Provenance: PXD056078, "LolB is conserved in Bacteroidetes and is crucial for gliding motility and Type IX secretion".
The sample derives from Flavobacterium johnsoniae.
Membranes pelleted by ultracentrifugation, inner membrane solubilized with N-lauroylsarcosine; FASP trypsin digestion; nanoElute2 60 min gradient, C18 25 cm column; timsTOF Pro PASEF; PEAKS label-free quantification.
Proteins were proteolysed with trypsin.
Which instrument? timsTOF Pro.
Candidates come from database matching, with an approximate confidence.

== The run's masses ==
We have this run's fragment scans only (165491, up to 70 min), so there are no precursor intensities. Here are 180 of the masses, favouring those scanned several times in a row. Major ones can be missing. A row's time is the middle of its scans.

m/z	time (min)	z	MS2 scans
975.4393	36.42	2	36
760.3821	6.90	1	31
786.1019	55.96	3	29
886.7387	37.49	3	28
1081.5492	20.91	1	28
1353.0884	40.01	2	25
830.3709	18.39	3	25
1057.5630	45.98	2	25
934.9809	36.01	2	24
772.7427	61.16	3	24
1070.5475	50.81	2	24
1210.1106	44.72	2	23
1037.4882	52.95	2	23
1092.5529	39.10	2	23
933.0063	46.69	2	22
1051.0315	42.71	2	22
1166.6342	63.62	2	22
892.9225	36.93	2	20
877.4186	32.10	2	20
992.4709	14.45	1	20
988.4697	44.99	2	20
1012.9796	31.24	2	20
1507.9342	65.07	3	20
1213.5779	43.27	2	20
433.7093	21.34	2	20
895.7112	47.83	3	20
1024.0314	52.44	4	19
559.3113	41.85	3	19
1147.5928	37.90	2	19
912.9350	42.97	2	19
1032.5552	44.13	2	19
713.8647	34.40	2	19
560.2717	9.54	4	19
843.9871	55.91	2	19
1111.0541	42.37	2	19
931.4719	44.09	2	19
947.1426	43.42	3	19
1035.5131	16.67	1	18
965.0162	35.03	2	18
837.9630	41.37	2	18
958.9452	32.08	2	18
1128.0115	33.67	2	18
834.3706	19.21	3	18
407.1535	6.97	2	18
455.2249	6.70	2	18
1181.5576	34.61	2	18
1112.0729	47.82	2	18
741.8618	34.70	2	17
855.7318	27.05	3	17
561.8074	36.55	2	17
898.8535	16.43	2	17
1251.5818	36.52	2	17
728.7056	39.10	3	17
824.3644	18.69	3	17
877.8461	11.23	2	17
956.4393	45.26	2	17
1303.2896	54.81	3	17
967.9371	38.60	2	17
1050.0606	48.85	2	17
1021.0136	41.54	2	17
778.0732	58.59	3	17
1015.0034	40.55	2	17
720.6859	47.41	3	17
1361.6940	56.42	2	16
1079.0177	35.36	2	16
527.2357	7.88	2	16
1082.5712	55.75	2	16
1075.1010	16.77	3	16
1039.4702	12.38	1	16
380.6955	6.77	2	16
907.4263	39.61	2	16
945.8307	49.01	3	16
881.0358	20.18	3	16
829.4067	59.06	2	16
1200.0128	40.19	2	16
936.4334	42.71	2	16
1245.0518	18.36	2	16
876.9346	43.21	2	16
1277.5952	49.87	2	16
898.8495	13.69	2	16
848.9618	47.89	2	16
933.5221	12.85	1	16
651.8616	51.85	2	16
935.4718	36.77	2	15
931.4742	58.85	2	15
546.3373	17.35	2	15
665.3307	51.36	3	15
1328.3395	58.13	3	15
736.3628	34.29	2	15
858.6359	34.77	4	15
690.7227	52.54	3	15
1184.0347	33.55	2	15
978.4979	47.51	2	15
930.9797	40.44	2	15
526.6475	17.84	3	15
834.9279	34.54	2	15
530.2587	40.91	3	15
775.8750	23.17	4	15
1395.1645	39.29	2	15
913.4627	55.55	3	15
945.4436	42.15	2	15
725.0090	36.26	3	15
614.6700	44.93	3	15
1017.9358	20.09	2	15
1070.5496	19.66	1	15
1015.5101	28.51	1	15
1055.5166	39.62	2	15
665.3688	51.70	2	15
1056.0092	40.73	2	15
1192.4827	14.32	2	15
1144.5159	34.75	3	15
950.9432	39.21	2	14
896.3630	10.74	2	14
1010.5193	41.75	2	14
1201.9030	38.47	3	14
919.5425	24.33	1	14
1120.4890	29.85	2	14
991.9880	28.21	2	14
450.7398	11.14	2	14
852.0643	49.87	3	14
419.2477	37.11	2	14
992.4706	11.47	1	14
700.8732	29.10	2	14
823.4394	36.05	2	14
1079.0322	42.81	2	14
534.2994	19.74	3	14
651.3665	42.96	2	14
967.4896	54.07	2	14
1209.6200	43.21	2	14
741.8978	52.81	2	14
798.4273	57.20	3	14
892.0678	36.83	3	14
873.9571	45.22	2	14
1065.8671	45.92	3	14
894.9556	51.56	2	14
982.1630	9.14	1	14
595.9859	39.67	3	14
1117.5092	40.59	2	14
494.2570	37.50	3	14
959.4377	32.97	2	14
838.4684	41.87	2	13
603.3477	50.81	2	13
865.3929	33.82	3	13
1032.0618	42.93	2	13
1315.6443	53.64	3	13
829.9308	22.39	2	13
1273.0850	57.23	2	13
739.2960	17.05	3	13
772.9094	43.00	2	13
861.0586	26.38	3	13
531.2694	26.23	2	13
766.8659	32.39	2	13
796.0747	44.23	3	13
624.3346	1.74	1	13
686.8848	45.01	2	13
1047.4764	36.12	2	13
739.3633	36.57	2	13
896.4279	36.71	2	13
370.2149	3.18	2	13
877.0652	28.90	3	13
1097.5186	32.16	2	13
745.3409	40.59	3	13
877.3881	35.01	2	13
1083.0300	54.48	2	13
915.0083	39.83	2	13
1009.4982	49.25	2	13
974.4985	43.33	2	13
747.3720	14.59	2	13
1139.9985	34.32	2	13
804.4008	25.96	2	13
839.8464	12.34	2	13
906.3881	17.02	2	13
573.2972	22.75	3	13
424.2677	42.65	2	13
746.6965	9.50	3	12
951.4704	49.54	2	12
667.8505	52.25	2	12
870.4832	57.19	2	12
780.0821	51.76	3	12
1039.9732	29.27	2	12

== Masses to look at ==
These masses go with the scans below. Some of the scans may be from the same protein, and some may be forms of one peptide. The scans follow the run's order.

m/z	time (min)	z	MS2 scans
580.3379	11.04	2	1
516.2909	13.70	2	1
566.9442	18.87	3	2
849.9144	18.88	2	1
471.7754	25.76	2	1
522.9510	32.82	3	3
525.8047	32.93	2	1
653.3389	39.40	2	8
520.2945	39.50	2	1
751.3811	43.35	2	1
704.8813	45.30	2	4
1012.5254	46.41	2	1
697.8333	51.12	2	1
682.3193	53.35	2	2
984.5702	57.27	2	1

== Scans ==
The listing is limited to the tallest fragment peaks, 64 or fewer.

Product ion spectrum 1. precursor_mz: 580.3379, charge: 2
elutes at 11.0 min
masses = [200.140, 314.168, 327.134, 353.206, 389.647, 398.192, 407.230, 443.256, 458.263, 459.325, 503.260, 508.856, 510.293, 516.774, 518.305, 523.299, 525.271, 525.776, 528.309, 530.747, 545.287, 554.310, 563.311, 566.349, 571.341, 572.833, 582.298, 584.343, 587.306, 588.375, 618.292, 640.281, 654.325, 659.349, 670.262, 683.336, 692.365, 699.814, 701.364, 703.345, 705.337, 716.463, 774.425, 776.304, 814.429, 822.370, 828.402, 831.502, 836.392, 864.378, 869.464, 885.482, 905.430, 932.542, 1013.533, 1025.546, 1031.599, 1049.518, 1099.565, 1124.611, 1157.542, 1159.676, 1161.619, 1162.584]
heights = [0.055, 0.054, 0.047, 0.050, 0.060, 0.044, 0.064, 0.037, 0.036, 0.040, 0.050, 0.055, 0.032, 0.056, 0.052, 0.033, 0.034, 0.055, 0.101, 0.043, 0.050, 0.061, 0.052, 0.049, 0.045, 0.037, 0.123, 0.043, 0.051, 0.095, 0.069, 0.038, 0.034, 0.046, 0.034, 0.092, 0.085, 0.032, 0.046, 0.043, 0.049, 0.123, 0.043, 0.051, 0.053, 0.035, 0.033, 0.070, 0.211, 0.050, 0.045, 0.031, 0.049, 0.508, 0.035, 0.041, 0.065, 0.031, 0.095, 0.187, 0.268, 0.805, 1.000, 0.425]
Fragment annotation: a2 at 200.140, y8-NH3++ at 458.263, y4 at 459.325, precursor-H2O++ at 571.341, y5 at 588.375, b6-H2O at 683.336, y6 at 716.463, b7 at 814.429, y7 at 831.502, b8 at 885.482, y8 at 932.542, precursor at 1159.676
Putative peptide: NITDKELAKK (99%)

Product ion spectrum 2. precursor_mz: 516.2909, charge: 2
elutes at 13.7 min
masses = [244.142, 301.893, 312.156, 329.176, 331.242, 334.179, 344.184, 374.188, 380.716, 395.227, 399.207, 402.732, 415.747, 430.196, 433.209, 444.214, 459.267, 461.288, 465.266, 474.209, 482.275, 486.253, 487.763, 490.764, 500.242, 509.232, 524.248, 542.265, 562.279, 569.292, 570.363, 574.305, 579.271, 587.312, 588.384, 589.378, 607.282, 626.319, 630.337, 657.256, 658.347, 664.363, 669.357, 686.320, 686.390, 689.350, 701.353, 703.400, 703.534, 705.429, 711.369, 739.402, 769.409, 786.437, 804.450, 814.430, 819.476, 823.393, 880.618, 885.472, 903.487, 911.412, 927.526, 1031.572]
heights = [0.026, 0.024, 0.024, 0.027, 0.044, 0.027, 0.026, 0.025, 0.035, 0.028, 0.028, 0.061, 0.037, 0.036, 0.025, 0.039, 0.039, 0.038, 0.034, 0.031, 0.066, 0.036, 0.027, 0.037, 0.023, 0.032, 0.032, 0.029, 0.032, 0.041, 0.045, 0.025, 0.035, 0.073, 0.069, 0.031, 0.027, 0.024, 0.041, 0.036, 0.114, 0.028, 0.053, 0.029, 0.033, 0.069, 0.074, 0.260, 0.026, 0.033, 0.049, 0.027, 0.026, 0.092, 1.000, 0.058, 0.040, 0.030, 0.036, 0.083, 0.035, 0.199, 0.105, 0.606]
Relative to scan 1, this peptide measures about 128.09 Da lighter. Recurring here: that scan's b7 and b8. Shifted by that mass: scan 1's y7 to 703.400 (y6 here), y8 to 804.450 (y7 here).
Fragment annotation: b3-NH3 at 312.156, b3 at 329.176, b7-NH3++ at 399.207, y7++ at 402.732, b4 at 444.214, y8++ at 459.267, y5-H2O at 570.363, b6 at 701.353, y6 at 703.400, y7-H2O at 786.437, y7 at 804.450, b7 at 814.430, b8 at 885.472, precursor at 1031.572
Putative peptide: NITDKELAK (99%)

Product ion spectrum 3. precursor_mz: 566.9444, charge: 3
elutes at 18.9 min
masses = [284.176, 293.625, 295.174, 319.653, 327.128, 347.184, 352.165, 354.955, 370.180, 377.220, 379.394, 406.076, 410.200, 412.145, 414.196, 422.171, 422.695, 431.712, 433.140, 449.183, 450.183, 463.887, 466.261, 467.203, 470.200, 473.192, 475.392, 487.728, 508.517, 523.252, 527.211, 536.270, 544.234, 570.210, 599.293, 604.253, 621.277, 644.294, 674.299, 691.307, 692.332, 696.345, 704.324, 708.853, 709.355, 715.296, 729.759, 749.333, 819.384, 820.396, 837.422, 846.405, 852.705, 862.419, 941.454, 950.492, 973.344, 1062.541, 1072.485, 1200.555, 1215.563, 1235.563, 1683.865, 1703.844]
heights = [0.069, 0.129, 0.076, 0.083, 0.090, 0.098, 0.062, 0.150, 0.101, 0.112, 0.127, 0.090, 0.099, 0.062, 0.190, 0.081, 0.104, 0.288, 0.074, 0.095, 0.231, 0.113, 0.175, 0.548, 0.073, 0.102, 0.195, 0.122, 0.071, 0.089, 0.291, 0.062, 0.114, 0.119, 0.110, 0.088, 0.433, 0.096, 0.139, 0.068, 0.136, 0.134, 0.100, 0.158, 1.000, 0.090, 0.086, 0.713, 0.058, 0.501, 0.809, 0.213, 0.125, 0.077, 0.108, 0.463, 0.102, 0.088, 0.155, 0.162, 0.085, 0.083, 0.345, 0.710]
Fragment annotation: y7-H2O++ at 410.200, b8++ at 431.712, b4-H2O at 449.183, y4 at 466.261, b4 at 467.203, b6-NH3 at 604.253, b6 at 621.277, y6-NH3 at 692.332, y6 at 709.355, b7 at 749.333, y7-NH3 at 820.396, y7 at 837.422, b8 at 862.419, y8 at 950.492, b11-H2O at 1215.563
Putative peptide: NHQSPGQLQENTAFK (90%)

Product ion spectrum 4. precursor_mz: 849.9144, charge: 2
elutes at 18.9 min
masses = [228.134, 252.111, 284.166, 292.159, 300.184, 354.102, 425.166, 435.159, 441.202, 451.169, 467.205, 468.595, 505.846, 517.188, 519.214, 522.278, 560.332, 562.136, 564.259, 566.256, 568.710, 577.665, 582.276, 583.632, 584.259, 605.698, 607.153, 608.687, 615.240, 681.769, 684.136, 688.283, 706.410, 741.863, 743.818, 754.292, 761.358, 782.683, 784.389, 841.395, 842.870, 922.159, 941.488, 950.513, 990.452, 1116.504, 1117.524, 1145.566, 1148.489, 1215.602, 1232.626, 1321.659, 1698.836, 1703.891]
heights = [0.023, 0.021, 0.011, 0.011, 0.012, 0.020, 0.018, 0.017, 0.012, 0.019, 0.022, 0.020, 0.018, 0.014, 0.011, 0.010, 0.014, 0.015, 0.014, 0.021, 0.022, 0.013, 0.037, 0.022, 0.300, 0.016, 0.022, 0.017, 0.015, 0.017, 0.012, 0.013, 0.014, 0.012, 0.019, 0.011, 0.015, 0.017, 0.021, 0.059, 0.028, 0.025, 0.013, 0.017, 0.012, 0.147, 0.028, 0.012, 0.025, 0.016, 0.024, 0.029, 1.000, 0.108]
Fragment annotation: b2 at 252.111, b4 at 467.205, b5 at 564.259, y14-NH3++ at 784.389, precursor-NH3++ at 841.395, y8 at 950.513, y11-NH3 at 1215.602, y11 at 1232.626, precursor at 1698.836
Putative peptide: NHQSPGQLQENTAFK (90%)

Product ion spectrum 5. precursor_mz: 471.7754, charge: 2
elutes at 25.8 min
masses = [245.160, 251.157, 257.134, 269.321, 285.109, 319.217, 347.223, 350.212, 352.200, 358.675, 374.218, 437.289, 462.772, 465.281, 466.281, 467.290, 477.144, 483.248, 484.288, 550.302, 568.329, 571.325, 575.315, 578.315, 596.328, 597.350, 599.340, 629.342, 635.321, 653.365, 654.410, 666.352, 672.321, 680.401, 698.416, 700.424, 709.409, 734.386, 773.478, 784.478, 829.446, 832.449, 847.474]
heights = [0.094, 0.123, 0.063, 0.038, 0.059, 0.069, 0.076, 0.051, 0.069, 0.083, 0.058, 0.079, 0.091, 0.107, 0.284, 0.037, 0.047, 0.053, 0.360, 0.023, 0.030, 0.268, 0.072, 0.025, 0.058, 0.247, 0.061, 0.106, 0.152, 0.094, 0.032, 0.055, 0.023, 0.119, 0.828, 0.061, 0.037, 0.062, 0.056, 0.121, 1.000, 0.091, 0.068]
Fragment annotation: y3 at 347.223, TIH internal at 352.200, precursor-H2O++ at 462.772, TIHI internal at 465.281, y4-H2O at 466.281, y4 at 484.288, a5 at 568.329, b5-H2O at 578.315, b5 at 596.328, y6-H2O at 680.401, y6 at 698.416, b6 at 709.409, y7 at 829.446
Putative peptide: LMTIHISK (99%)

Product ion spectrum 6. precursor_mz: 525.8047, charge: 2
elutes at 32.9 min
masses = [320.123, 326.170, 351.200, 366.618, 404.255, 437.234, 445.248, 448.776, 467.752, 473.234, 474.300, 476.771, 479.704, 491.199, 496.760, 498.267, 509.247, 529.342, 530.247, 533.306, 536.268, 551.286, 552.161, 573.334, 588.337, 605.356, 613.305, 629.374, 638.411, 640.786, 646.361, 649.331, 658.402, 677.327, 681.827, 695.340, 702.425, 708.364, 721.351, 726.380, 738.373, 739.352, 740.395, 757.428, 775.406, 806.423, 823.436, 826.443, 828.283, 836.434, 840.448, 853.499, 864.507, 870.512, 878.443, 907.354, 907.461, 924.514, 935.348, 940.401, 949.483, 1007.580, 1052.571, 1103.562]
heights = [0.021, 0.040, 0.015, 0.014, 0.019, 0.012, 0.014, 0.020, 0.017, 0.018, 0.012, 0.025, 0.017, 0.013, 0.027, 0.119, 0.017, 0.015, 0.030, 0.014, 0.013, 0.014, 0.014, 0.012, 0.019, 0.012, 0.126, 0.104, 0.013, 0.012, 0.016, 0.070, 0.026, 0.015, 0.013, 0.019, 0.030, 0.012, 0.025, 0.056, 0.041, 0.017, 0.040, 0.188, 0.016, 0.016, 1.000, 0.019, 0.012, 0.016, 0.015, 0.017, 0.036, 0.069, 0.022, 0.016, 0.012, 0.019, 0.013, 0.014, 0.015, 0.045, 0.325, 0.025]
Fragment annotation: DFG internal at 320.123, PID internal at 326.170, y3 at 351.200, y8-NH3++ at 467.752, y4 at 498.267, y5 at 613.305, PIDFGF internal at 677.327, y6-H2O at 708.364, y6 at 726.380, b7-NH3 at 740.395, b7 at 757.428, y7-NH3 at 806.423, y7 at 823.436
Putative peptide: VKPIDFGFK (99%)

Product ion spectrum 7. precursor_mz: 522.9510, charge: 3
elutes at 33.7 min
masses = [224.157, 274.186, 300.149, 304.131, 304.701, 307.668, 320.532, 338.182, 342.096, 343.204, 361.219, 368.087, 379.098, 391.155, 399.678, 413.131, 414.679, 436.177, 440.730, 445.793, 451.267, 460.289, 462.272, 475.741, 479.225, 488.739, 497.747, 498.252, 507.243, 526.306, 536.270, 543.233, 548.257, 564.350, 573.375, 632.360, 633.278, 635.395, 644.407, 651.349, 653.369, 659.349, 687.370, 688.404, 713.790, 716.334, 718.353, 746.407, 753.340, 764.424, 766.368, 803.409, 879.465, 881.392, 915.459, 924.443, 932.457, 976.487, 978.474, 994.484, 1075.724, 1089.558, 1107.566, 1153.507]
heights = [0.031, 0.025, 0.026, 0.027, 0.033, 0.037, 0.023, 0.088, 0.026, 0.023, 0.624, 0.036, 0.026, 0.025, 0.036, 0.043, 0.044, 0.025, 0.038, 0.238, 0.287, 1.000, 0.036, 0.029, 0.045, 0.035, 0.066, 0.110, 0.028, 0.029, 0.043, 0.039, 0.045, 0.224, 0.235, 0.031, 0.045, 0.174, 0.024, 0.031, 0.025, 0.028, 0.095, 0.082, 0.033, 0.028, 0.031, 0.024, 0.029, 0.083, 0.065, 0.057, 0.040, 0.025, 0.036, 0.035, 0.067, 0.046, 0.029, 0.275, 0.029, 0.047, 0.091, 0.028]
Fragment annotation: y2 at 274.186, b3 at 338.182, y3-H2O at 343.204, y3 at 361.219, b4 at 451.267, y4 at 460.289, b9-H2O++ at 488.739, b9++ at 497.747, b5 at 564.350, y5 at 573.375, b6 at 635.395, y6 at 688.404, b7-H2O at 746.407, b7 at 764.424, b8 at 879.465, y8 at 932.457, b9-H2O at 976.487, b9 at 994.484, b10-H2O at 1089.558, b10 at 1107.566
Putative peptide: ISHIIAEDDLVSVR (99%)

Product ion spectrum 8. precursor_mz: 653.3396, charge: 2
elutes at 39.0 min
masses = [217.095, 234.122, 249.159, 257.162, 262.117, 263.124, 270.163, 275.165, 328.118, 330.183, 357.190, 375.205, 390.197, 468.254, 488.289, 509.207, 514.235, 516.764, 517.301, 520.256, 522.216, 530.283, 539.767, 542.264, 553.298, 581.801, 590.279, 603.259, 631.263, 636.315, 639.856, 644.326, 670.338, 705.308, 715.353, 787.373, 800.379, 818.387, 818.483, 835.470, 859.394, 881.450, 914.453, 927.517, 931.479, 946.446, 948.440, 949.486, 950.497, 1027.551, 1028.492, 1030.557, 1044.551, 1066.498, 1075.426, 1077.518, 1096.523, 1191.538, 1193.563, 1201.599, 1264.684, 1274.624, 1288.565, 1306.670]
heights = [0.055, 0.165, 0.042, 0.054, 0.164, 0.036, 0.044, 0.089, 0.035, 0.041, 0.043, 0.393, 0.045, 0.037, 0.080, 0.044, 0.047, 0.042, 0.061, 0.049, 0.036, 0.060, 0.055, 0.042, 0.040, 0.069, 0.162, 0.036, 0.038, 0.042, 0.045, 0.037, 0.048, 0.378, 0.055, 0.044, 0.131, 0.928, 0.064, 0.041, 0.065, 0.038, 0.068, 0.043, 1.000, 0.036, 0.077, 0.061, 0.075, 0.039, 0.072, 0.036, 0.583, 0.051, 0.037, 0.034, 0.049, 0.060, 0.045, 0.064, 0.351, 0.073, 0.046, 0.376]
Fragment annotation: a2 at 234.122, y2-H2O at 257.162, b2 at 262.117, b3-H2O at 357.190, b3 at 375.205, y3 at 390.197, b4 at 488.289, y5 at 590.279, precursor-H2O++ at 644.326, y6 at 705.308, y7-H2O at 800.379, y7 at 818.387, y8-NH3 at 914.453, y8 at 931.479, y9-NH3 at 1027.551, y9 at 1044.551
Putative peptide: NFIILDAEDQK (99%)

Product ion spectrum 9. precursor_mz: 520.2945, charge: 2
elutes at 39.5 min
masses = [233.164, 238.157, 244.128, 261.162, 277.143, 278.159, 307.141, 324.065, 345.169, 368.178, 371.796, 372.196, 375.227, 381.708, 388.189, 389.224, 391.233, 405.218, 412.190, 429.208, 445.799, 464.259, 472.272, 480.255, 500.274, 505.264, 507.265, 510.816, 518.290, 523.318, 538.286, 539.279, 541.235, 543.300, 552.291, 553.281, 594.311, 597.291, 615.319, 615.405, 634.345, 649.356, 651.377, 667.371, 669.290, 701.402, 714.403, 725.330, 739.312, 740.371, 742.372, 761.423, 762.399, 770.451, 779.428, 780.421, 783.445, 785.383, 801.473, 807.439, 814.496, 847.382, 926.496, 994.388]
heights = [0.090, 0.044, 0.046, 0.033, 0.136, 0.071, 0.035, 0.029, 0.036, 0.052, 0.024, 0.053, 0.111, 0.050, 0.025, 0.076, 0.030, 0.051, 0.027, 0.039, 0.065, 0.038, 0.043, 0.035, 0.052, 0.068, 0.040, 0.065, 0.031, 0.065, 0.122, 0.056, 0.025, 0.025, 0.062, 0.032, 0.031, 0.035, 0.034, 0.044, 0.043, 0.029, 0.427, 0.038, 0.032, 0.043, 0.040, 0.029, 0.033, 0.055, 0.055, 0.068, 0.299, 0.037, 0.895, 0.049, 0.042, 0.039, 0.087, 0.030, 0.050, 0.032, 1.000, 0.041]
Fragment annotation: a2 at 233.164, y2-H2O at 244.128, b2 at 261.162, b3-NH3 at 372.196, y3 at 375.227, y6-NH3++ at 381.708, b3 at 389.224, QIY internal at 405.218, y4 at 538.286, y5-NH3 at 634.345, y5 at 651.377, b6-NH3 at 761.423, y6-NH3 at 762.399, y6 at 779.428, y7 at 926.496
Putative peptide: IFQIYLDK (99%)

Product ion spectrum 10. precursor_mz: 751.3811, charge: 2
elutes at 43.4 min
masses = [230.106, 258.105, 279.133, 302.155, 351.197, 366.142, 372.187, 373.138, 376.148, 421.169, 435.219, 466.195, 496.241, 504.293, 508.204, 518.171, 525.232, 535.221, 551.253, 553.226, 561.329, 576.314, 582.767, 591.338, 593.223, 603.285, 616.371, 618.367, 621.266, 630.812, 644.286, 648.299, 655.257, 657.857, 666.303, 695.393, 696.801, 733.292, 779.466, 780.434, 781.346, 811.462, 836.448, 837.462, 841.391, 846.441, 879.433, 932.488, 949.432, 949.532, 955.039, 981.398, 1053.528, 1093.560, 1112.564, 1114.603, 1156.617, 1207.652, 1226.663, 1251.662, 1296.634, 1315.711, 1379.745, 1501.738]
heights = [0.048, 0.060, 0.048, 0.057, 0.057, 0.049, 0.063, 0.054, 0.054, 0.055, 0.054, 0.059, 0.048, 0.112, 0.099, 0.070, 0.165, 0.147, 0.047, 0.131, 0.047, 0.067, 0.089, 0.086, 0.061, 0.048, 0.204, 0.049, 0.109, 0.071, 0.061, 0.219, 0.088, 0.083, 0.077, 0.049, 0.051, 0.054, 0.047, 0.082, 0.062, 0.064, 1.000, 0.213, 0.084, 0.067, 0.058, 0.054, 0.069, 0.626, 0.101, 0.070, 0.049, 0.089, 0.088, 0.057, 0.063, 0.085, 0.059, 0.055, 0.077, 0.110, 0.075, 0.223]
Fragment annotation: b3-H2O at 258.105, y3-H2O at 372.187, b4-NH3 at 373.138, TSNY internal at 466.195, a5 at 525.232, b5-H2O at 535.221, b5 at 553.226, y5 at 616.371, b6-H2O at 648.299, b6 at 666.303, y7 at 836.448, y8 at 949.532, b10 at 1112.564, y10 at 1226.663, y11-NH3 at 1296.634
Putative peptide: STSNYLGYILENK (90%)

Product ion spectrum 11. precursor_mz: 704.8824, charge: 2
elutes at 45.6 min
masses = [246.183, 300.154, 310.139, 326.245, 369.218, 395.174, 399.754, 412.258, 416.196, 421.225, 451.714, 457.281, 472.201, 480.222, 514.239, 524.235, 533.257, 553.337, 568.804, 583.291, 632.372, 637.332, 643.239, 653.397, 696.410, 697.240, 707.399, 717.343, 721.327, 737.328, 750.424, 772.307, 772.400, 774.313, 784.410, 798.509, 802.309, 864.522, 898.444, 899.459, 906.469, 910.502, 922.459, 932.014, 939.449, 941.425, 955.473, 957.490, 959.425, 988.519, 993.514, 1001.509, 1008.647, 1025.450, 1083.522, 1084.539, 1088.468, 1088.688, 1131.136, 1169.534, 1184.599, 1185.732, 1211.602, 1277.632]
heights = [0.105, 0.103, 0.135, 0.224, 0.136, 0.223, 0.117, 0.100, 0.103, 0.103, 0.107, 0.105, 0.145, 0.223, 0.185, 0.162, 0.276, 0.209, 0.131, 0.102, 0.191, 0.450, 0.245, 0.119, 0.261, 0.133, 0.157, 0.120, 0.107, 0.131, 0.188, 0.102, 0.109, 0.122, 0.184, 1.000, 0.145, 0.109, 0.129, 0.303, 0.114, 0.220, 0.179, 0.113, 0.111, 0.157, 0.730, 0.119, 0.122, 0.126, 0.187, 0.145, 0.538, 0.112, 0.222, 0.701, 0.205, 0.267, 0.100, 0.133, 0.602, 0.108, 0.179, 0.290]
Fragment annotation: b3 at 326.245, y9-H2O++ at 533.257, y10-NH3++ at 583.291, y7 at 898.444, y8 at 955.473, y9 at 1083.522
Putative peptide: LIVQGDNFSFLR (90%)

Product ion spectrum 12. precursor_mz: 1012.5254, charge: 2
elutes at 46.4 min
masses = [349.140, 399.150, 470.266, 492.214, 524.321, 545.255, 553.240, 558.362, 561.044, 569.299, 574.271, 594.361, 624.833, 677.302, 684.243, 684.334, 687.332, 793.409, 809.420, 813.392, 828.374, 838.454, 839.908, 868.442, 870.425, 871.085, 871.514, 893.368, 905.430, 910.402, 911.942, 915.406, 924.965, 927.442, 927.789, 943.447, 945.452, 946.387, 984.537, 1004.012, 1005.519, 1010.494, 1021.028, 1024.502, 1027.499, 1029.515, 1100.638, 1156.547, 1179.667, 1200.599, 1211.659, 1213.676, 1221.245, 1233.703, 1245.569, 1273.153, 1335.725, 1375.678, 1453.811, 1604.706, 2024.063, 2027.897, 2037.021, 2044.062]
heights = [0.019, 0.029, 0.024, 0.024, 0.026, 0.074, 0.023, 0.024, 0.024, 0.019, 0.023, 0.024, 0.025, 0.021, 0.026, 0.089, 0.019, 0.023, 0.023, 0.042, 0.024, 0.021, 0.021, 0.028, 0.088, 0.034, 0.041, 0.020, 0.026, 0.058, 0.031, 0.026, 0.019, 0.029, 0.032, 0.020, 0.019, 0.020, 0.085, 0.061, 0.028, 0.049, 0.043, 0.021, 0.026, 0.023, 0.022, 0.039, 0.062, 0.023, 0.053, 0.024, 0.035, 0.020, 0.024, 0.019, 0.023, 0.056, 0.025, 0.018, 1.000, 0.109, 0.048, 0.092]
Fragment annotation: b5-H2O at 553.240, y5 at 558.362, b6 at 684.334, b7 at 813.392, b8-NH3 at 910.402, b8 at 927.442, y9 at 984.537, precursor-NH3++ at 1004.012, y11 at 1211.659, y13 at 1453.811, precursor at 2024.063
Putative peptide: MNDPILENLNPSQLQAVK (90%)

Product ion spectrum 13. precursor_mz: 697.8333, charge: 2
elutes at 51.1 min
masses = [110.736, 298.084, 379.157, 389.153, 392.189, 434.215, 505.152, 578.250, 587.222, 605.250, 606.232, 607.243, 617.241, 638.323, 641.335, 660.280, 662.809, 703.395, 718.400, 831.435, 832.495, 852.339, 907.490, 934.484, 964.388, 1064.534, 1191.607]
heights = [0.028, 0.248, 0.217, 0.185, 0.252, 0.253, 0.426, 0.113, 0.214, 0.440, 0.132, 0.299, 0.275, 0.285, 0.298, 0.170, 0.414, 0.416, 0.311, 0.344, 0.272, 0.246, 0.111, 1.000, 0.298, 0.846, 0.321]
Fragment annotation: no assignments
Putative peptide: not identified

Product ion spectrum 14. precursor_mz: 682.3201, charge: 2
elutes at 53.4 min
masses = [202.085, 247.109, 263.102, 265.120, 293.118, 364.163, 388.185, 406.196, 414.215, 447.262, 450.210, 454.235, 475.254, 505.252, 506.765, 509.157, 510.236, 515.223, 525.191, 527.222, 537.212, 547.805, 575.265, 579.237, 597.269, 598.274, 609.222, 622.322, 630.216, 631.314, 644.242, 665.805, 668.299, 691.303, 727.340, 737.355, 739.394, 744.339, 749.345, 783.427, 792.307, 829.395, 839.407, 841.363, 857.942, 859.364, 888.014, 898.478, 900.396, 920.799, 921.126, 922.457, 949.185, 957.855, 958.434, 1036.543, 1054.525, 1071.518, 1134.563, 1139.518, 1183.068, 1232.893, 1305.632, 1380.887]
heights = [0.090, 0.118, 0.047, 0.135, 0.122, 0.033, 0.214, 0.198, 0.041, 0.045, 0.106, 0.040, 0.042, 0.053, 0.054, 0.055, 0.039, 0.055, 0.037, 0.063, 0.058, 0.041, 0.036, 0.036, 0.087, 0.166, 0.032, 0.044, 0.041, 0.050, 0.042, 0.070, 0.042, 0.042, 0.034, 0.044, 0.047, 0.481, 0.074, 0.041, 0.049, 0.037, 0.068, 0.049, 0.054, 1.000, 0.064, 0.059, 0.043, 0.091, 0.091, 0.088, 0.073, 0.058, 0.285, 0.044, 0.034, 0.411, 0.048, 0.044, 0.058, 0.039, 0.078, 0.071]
Fragment annotation: DF internal at 263.102, a2 at 265.120, y6-NH3++ at 364.163, b3-H2O at 388.185, b3 at 406.196, LVDF internal at 475.254, y5 at 597.269, y6 at 744.339, b6-H2O at 749.345, y7-H2O at 841.363, y7 at 859.364, y8 at 958.434, y9 at 1071.518
Putative peptide: EYLVDFFDMGK (99%)

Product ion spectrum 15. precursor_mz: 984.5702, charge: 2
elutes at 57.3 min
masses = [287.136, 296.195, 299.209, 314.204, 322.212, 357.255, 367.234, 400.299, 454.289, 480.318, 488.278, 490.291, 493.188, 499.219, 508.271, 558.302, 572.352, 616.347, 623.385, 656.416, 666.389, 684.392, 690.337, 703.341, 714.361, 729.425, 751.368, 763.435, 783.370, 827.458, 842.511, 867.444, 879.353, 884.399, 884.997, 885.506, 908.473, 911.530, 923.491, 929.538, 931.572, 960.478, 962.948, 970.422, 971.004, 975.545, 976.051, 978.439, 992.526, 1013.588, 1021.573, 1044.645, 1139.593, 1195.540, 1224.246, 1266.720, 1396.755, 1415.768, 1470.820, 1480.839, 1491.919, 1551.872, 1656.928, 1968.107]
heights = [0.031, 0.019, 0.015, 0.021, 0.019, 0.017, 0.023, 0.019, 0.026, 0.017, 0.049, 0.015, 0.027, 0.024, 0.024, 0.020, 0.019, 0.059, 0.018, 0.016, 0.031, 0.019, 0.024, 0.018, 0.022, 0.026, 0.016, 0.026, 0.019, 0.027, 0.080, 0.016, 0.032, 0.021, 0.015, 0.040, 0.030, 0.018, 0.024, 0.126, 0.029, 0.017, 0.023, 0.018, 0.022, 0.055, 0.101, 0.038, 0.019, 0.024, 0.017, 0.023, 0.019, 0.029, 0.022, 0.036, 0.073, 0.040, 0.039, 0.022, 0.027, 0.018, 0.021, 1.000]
Fragment annotation: y2-NH3 at 287.136, b3-H2O at 296.195, b3 at 314.204, b5-H2O at 480.318, y4 at 488.278, y5 at 616.347, b7-H2O at 666.389, b7 at 684.392, y6 at 729.425, y7 at 842.511, b9-H2O at 908.473, y8-H2O at 911.530, y8 at 929.538, precursor-H2O++ at 975.545, precursor-NH3++ at 976.051, b10-H2O at 1021.573, y11-H2O at 1266.720, y12-NH3 at 1396.755, b14 at 1480.839, b15 at 1551.872, precursor at 1968.107
Putative peptide: LSLLAGEQNLSLLQALER (90%)

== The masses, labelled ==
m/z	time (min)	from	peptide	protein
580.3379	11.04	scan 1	NITDKELAKK	DNA 3'-5' helicase (A5FDD0)
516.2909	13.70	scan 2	NITDKELAK	DNA 3'-5' helicase (A5FDD0)
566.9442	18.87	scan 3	NHQSPGQLQENTAFK	DNA 3'-5' helicase (A5FDD0)
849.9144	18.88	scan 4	NHQSPGQLQENTAFK	DNA 3'-5' helicase (A5FDD0)
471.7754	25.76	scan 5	LMTIHISK	DNA 3'-5' helicase (A5FDD0)
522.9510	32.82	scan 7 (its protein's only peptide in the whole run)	ISHIIAEDDLVSVR	DUF4440 domain-containing protein (A0A1M6TT11) (rests on one peptide)
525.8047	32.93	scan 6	VKPIDFGFK	DNA 3'-5' helicase (A5FDD0)
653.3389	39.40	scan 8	NFIILDAEDQK	DNA 3'-5' helicase (A5FDD0)
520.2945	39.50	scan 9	IFQIYLDK	DNA 3'-5' helicase (A5FDD0)
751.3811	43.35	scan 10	STSNYLGYILENK	DNA 3'-5' helicase (A5FDD0)
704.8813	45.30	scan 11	LIVQGDNFSFLR	DNA 3'-5' helicase (A5FDD0)
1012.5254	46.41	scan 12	MNDPILENLNPSQLQAVK	DNA 3'-5' helicase (A5FDD0)
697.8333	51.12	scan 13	unknown	-
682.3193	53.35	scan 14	EYLVDFFDMGK	DNA 3'-5' helicase (A5FDD0)
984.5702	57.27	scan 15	LSLLAGEQNLSLLQALER	DNA 3'-5' helicase (A5FDD0)

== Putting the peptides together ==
- Scans 1, 2, 3, 4, 5, 6, 8, 9, 10, 11, 12, 14 and 15: 12 peptides of DNA 3'-5' helicase (Fjoh_3773, A5FDD0). These scans cover residues 1-18, 109-119, 150-162, 176-183, 401-412, 429-456, 551-558, 653-667 and 691-710 of its 787 residues.